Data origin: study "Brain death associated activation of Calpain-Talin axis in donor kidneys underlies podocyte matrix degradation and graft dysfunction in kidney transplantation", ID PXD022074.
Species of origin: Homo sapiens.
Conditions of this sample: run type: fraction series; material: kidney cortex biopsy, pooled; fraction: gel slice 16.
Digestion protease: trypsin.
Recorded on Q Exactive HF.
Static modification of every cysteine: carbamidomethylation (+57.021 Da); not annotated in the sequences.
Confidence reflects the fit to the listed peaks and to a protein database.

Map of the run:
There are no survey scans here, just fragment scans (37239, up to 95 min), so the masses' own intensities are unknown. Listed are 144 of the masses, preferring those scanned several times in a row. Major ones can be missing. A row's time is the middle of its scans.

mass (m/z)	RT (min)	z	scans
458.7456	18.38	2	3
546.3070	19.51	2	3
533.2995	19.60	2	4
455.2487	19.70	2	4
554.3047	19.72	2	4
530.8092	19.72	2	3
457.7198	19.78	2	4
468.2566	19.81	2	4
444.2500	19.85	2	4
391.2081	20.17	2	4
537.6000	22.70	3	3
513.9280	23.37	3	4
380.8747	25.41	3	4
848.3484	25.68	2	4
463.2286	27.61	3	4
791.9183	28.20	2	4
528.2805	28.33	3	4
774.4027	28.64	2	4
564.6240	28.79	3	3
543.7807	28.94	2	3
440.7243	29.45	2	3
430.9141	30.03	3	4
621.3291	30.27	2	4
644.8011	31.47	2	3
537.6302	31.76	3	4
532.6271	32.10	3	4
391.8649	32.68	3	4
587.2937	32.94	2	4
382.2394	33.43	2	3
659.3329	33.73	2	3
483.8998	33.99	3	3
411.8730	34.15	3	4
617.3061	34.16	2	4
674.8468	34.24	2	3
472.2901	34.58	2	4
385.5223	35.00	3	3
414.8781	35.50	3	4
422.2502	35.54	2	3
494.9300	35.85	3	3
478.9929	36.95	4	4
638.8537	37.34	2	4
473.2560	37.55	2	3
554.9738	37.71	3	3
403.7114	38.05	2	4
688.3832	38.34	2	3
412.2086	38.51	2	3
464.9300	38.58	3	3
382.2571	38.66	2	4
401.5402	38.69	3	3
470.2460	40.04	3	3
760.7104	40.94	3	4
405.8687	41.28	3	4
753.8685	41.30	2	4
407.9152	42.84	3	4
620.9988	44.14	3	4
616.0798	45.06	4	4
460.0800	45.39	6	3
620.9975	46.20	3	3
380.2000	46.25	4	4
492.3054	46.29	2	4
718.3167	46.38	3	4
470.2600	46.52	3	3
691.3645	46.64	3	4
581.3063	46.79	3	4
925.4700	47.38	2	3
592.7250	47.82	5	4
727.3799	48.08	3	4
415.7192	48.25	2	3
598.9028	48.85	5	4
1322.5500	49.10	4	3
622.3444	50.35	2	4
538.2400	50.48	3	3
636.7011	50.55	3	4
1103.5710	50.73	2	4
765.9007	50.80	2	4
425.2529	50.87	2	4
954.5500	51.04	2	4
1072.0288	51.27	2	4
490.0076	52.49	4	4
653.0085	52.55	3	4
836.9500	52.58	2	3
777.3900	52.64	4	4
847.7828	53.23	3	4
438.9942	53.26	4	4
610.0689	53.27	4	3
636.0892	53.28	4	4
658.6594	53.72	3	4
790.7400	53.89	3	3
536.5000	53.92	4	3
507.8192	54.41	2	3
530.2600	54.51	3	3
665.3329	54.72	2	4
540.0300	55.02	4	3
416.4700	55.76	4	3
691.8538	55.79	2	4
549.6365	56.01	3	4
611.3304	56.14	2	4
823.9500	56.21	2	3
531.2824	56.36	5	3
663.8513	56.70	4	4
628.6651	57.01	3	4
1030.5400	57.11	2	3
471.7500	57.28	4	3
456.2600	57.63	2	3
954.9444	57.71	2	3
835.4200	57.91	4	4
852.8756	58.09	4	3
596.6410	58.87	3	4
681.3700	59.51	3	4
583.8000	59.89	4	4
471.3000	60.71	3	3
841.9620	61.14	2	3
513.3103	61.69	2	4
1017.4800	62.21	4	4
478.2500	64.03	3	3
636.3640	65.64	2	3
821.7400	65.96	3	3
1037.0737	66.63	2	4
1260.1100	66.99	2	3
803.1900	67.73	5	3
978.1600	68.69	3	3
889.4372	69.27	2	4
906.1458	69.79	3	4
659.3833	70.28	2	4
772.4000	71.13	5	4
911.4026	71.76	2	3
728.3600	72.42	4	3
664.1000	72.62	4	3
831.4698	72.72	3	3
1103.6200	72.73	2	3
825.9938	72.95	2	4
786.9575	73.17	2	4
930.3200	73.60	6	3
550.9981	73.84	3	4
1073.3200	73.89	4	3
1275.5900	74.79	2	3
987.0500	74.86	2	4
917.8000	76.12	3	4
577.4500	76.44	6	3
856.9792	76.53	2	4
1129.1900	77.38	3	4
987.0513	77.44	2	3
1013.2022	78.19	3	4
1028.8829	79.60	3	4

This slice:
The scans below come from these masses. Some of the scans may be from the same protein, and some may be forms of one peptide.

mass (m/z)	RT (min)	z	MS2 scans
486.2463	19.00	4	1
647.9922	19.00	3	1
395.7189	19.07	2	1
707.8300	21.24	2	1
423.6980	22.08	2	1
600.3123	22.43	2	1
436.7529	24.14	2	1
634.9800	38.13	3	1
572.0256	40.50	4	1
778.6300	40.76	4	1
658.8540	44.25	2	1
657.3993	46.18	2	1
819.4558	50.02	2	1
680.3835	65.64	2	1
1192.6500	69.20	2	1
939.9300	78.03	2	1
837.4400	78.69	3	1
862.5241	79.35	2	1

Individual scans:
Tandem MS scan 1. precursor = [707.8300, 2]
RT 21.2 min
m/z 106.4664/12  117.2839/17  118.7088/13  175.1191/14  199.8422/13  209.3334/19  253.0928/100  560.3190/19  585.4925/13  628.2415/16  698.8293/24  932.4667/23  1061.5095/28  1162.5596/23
Possible identities:
1. DHTEGLSDKEQR, probability 0.90
Peaks accounted for:
  175.12 y1
  253.09 b2
  560.32 y4
  698.83 parent-H2O++
  932.47 y8
  1061.51 y9
  1162.56 y10

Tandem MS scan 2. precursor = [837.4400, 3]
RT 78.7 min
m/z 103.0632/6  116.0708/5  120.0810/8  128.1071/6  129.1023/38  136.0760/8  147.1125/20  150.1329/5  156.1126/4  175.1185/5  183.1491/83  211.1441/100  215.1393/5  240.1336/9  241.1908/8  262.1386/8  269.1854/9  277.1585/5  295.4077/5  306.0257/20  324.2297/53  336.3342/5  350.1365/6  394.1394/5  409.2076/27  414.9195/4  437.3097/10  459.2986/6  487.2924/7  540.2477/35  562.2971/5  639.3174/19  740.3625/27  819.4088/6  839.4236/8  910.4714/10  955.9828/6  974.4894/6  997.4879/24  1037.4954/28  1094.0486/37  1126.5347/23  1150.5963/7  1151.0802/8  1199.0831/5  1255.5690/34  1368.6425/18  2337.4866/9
Possible identities:
1. IPILYGEVEKLEESAVTVMFDK, probability 0.99
Peaks accounted for:
  120.08 F immonium
  129.10 y1-H2O
  136.08 Y immonium
  147.11 y1
  183.15 a2
  211.14 b2
  262.14 y2
  324.23 b3
  350.14 int. YGE
  394.14 int. MFD
  409.21 y3
  437.31 b4
  487.29 int. PILY
  540.25 y4
  639.32 y5
  740.36 y6
  839.42 y7
  910.47 y8
  955.98 y17++
  997.49 y9
  1037.50 y18++
  1094.05 y19++
  1126.53 y10
  1150.60 y20++
  1255.57 y11

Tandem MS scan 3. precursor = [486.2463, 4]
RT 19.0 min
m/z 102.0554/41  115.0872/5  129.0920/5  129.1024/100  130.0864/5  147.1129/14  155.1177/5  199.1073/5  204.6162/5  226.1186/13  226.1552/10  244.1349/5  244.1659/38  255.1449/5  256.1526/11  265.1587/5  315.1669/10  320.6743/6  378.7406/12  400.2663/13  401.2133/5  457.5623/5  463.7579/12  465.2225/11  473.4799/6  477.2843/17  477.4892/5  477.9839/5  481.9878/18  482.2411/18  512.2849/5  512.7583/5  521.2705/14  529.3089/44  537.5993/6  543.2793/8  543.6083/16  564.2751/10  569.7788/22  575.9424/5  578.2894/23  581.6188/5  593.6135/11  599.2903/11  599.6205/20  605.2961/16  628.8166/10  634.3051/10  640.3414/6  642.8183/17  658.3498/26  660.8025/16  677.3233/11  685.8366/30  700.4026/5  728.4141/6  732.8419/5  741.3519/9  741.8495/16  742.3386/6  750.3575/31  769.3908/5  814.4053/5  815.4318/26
Possible identities:
1. KADKESRPENEEERPK, probability 0.99
Peaks accounted for:
  102.06 E immonium
  129.10 y1-H2O
  130.09 y1-NH3
  147.11 y1
  226.16 y2-H2O
  244.17 y2
  256.15 y4-H2O++
  265.16 y4++
  315.17 b3
  320.67 y5-H2O++
  400.27 y3
  457.56 y11+++
  481.99 parent-NH3++++
  482.24 parent-NH3++++ isotope
  512.28 y4-NH3
  512.76 b9-NH3++
  521.27 b9++
  529.31 y4
  543.28 y13+++
  564.28 y9++
  569.78 b10-NH3++
  578.29 b10++
  581.62 y14+++
  599.29 b15+++
  599.62 b15+++ isotope
  605.30 y15+++
  634.31 b11-NH3++
  640.34 y5-H2O
  642.82 b11++
  658.35 y5
  677.32 y11-NH3++
  685.84 y11++
  741.35 y12-H2O++
  741.85 y12-NH3++
  750.36 y12++
  769.39 y6-H2O
  814.41 y13++
  815.43 b7

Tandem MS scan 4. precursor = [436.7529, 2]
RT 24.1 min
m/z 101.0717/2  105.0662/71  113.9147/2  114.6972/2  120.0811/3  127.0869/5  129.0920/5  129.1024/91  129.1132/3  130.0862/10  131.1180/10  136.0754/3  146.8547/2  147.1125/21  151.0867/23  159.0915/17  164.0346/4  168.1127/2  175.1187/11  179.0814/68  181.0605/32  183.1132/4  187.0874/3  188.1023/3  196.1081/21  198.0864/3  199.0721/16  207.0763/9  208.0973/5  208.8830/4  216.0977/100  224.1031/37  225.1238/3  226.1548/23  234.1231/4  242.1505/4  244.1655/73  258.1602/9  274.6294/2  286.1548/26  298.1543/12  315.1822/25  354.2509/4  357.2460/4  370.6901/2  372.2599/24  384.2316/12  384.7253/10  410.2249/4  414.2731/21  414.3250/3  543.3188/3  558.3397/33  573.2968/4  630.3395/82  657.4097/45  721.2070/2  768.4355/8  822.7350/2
Possible identities:
1. SQVWKPK, probability 0.99
Peaks accounted for:
  101.07 Q immonium
  129.10 y1-H2O
  130.09 y1-NH3
  147.11 y1
  159.09 W immonium
  188.10 a2
  198.09 b2-H2O
  199.07 b2-NH3
  216.10 b2
  226.15 y2-H2O
  244.17 y2
  354.25 y3-H2O
  372.26 y3
  384.73 y6-NH3++
  558.34 y4
  657.41 y5
  768.44 y6-NH3

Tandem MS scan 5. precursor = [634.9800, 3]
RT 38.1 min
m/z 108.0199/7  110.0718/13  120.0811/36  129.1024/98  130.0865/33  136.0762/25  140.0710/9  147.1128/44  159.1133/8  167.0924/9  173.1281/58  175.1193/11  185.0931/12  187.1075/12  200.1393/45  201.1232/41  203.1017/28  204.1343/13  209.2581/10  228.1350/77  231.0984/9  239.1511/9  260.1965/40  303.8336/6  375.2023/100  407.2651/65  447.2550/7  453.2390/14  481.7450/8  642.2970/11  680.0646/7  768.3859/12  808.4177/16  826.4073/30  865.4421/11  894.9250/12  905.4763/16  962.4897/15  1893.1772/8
Possible identities: unidentified

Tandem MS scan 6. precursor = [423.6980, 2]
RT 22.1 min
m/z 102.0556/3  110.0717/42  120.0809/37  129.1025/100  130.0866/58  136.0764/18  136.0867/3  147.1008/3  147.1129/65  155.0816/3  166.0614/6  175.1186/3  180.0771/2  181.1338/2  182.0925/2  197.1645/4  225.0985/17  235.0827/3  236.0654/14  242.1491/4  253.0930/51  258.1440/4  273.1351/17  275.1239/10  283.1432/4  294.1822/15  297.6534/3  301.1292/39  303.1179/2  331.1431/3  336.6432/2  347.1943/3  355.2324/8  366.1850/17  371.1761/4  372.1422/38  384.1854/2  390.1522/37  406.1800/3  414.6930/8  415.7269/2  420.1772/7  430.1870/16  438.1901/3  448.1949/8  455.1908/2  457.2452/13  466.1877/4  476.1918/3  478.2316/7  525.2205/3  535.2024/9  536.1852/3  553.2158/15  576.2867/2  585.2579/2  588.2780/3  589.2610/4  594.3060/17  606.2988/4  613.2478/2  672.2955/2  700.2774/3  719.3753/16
Possible identities: unidentified

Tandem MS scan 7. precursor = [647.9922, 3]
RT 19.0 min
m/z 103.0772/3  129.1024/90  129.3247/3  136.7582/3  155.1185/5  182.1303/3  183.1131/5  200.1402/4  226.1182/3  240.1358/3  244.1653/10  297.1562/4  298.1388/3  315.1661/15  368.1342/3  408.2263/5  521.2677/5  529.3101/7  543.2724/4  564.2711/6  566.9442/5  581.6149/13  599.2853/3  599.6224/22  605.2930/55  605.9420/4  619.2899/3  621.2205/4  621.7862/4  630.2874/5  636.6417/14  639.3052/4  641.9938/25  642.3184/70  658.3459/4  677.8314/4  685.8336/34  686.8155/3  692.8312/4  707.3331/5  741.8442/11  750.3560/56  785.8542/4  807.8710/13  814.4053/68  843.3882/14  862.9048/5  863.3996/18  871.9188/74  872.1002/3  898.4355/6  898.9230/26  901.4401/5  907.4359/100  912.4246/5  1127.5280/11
The same neutral mass as scan 3, at another charge and at about the same time. Recurring here: scan 3's y5, y9++, y11++, y12++, y13++, y13+++, y14+++ and y15+++.
Possible identities:
1. KADKESRPENEEERPK, probability 0.99
Peaks accounted for:
  129.10 y1-H2O
  182.13 b2-H2O
  183.11 b2-NH3
  200.14 b2
  244.17 y2
  297.16 b3-H2O
  298.14 b3-NH3
  315.17 b3
  408.23 b7++
  521.27 b9++
  529.31 y4
  543.27 y13+++
  564.27 y9++
  581.61 y14+++
  605.29 y15+++
  641.99 parent-H2O+++
  642.32 y10++
  658.35 y5
  685.83 y11++
  707.33 b12++
  741.84 y12-NH3++
  750.36 y12++
  814.41 y13++
  862.90 y14-H2O++
  863.40 y14-NH3++
  871.92 y14++
  898.44 b15++
  898.92 y15-NH3++
  901.44 y7
  907.44 y15++
  1127.53 y9

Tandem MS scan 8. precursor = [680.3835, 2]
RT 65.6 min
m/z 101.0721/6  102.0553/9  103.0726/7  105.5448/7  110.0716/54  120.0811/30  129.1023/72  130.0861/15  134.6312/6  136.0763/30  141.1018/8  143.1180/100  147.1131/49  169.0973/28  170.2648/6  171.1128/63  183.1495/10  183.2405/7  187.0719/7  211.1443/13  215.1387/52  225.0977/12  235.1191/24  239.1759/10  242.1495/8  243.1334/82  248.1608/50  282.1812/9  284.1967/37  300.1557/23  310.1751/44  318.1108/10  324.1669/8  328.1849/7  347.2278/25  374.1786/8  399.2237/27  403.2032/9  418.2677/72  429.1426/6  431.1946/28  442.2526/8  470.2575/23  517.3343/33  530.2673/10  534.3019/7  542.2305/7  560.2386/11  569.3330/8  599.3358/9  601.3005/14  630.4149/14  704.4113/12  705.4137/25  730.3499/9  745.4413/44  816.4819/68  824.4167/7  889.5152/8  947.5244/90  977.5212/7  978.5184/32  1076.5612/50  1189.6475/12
Possible identities:
1. GIIEMADLVAVTK, probability 0.99
Peaks accounted for:
  102.06 E immonium
  129.10 y1-H2O
  130.09 y1-NH3
  143.12 a2
  147.11 y1
  171.11 b2
  187.07 int. AD
  215.14 int. IE-CO
  243.13 int. IE
  248.16 y2
  284.20 b3
  300.16 int. ADL
  318.11 int. MAD
  328.18 int. DLV
  347.23 y3
  399.22 int. ADLV
  418.27 y4
  431.19 int. MADL
  517.33 y5
  530.27 y10-NH3++
  630.41 y6
  730.35 b7
  745.44 y7
  816.48 y8
  947.52 y9
  1076.56 y10
  1189.65 y11

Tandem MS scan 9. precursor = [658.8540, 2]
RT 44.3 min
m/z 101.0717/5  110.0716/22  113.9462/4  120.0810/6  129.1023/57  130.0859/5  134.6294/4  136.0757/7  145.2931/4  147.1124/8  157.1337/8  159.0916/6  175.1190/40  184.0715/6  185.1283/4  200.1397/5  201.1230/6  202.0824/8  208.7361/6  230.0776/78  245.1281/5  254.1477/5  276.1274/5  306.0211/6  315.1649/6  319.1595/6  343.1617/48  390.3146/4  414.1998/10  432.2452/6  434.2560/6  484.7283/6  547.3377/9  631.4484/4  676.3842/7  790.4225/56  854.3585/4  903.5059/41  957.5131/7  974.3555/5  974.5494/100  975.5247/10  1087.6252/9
Possible identities:
1. NDIAINELMKR, probability 0.99
Peaks accounted for:
  157.13 int. IA-CO
  175.12 y1
  185.13 int. IA
  202.08 a2
  230.08 b2
  315.16 a3
  343.16 b3
  414.20 b4
  434.26 y3
  547.34 y4
  676.38 y5
  790.42 y6
  903.51 y7
  957.51 y8-NH3
  974.55 y8
  1087.63 y9

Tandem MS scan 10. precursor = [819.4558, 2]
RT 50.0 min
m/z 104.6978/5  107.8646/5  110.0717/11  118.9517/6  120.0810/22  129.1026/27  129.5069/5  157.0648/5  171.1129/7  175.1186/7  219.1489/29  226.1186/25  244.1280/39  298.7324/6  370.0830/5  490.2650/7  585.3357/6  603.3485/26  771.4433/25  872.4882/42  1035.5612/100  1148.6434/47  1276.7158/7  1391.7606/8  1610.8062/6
Possible identities:
1. FVDKLYTGLIQGQR, probability 0.99
Peaks accounted for:
  120.08 F immonium
  171.11 int. GL
  175.12 y1
  219.15 a2
  244.13 int. DK
  490.27 b4
  585.34 b5-H2O
  603.35 b5
  771.44 y7
  872.49 y8
  1035.56 y9
  1148.64 y10
  1276.72 y11
  1391.76 y12

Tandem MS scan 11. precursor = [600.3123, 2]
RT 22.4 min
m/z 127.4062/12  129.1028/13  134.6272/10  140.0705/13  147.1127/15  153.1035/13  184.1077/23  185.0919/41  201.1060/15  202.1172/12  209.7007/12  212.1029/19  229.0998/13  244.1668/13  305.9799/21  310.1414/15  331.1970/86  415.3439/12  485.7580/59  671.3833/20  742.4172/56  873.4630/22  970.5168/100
Possible identities:
1. QTPMASSPRPK, probability 0.99
Peaks accounted for:
  129.10 y1-H2O
  147.11 y1
  185.09 int. SP
  201.11 int. PM-CO
  202.12 a2
  212.10 b2-H2O
  229.10 int. PM
  244.17 y2
  310.14 b3-NH3
  485.76 y9++
  671.38 y6
  742.42 y7
  873.46 y8
  970.52 y9

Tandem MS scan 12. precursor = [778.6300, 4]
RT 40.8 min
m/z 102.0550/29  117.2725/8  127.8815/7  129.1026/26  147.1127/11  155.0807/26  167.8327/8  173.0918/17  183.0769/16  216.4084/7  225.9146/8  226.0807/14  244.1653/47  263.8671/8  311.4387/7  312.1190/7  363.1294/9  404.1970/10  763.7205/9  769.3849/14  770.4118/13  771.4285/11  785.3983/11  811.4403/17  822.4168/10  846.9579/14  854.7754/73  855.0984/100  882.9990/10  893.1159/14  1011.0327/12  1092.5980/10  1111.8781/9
Possible identities: none found

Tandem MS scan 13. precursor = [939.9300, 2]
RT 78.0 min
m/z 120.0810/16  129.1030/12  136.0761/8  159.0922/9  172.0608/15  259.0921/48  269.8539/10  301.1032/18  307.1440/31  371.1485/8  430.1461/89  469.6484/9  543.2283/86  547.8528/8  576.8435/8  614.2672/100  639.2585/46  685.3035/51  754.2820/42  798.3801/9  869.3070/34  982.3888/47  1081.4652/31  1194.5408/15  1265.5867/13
Possible identities: unknown

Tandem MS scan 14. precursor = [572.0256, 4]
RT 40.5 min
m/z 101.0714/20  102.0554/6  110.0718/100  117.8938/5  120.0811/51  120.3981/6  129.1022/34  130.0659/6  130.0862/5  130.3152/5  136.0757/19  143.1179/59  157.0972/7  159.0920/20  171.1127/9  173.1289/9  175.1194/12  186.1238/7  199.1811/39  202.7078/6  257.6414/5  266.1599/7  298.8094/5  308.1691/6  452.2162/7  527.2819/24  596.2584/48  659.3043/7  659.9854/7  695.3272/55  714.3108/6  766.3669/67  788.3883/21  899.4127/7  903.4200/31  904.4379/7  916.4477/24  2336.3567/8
Possible identities:
1. AVHKEFQQNNWHAVGCGFR, probability 0.90
Peaks accounted for:
  101.07 Q immonium
  102.06 E immonium
  110.07 H immonium
  120.08 F immonium
  129.10 int. VG-CO
  143.12 a2
  157.10 int. VG
  159.09 W immonium
  171.11 b2
  175.12 y1
  266.16 int. HK
  308.17 b3
  452.22 y8++
  596.26 y5
  659.30 y11++
  659.99 y16+++
  695.33 y6
  766.37 y7
  903.42 y8

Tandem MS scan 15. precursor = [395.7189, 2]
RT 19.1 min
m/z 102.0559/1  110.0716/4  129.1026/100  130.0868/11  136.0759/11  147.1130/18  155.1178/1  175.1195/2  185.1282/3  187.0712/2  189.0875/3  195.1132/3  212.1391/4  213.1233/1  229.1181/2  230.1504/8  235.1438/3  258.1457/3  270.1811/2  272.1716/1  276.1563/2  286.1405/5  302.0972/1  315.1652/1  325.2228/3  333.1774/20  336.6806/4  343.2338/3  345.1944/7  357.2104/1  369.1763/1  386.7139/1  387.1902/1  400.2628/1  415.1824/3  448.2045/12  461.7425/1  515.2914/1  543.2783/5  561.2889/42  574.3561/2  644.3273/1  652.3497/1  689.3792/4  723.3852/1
Possible identities:
1. TKLDGEK, probability 0.99
Peaks accounted for:
  102.06 E immonium
  129.10 y1-H2O
  130.09 y1-NH3
  147.11 y1
  187.07 int. GE
  212.14 b2-H2O
  213.12 b2-NH3
  229.12 int. LD
  230.15 b2
  258.15 b5++
  276.16 y2
  286.14 int. LDG
  302.10 int. DGE
  315.17 y3-H2O
  325.22 b3-H2O
  333.18 y3
  336.68 y6-NH3++
  343.23 b3
  345.19 y6++
  386.71 parent-H2O++
  415.18 int. LDGE
  448.20 y4
  543.28 y5-H2O
  561.29 y5
  644.33 b6
  689.38 y6

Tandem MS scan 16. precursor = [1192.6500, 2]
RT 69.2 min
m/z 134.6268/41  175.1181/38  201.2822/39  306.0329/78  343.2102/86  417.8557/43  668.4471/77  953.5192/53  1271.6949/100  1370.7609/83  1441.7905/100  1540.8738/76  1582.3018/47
Possible identities:
1. GIIEMADLVAVTKSDGDLIVPAR selected as M+1, probability 0.90
Peaks accounted for:
  175.12 y1
  343.21 y3
  668.45 y6
  1271.69 y12
  1370.76 y13
  1441.79 y14
  1540.87 y15

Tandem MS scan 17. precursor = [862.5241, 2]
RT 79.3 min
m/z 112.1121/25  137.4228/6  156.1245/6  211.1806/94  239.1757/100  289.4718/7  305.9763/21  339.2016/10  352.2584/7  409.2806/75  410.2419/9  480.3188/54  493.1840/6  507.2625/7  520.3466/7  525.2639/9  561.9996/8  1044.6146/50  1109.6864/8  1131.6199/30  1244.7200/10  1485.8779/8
Possible identities:
1. (+26)-VLIGALSPGLAADFLLK, probability 0.40
Peaks accounted for:
  211.18 a2
  239.18 b2
  339.20 int. PGLA
  352.26 b3
  409.28 b4
  410.24 int. PGLAA
  480.32 b5
  520.35 y4
  525.26 int. PGLAAD
  1044.61 y10
  1131.62 y11
  1244.72 y12
  1485.88 y15

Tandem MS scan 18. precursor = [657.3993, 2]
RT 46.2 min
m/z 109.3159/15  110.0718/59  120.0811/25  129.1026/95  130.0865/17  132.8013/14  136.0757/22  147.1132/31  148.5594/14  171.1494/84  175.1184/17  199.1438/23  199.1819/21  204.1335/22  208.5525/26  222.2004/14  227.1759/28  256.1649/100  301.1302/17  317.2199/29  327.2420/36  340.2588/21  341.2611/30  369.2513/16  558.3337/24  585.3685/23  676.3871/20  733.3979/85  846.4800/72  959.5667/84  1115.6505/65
Possible identities:
1. VVGVLLGSWQKK, probability 0.99
Peaks accounted for:
  129.10 y1-H2O
  130.09 y1-NH3
  147.11 y1
  171.15 a2
  199.14 b2
  199.18 int. LL-CO
  227.18 int. LL
  256.16 b3
  369.25 int. VGVL
  558.33 y10++
  676.39 y5
  733.40 y6
  846.48 y7
  959.57 y8
  1115.65 y10

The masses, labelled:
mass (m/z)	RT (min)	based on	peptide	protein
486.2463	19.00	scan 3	KADKESRPENEEERPK	RP2
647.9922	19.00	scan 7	KADKESRPENEEERPK	RP2
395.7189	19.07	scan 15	TKLDGEK	MAT2B
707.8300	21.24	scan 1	DHTEGLSDKEQR	MMAA
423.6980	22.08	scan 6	unassigned	-
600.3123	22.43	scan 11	QTPMASSPRPK	HP1BP3
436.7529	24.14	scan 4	SQVWKPK	MMAA
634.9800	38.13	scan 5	unassigned	-
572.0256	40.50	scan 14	AVHKEFQQNNWHAVGCGFR	MAT2B
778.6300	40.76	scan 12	unassigned	-
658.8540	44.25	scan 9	NDIAINELMKR	PSMD7
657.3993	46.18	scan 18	VVGVLLGSWQKK	PSMD7
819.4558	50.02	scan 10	FVDKLYTGLIQGQR	MMAA
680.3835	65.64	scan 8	GIIEMADLVAVTK	MMAA
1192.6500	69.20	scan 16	GIIEMADLVAVTKSDGDLIVPAR selected as M+1	MMAA
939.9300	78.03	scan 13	unassigned	-
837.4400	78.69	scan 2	IPILYGEVEKLEESAVTVMFDK	MAT2B
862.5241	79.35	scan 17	(+26)-VLIGALSPGLAADFLLK (only a guess)	MMAA, if the peptide is right

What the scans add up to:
- Scans 1, 4, 8, 10 and 16: 5 peptides of Methylmalonic aciduria type A protein, mitochondrial (MMAA, Q8IVH4). These scans cover residues 73-98, 278-300 and 317-323 of its 418 residues. Scan 17 may belong here too.
- Scans 2, 14 and 15: 3 peptides of Methionine adenosyltransferase 2 subunit beta (MAT2B, Q9NZL9). These scans cover residues 43-61, 162-168 and 182-203 of its 334 residues.
- Scans 9 and 18: 2 peptides of 26S proteasome non-ATPase regulatory subunit 7 (PSMD7, P51665). These scans cover residues 35-46 and 104-114 of its 324 residues.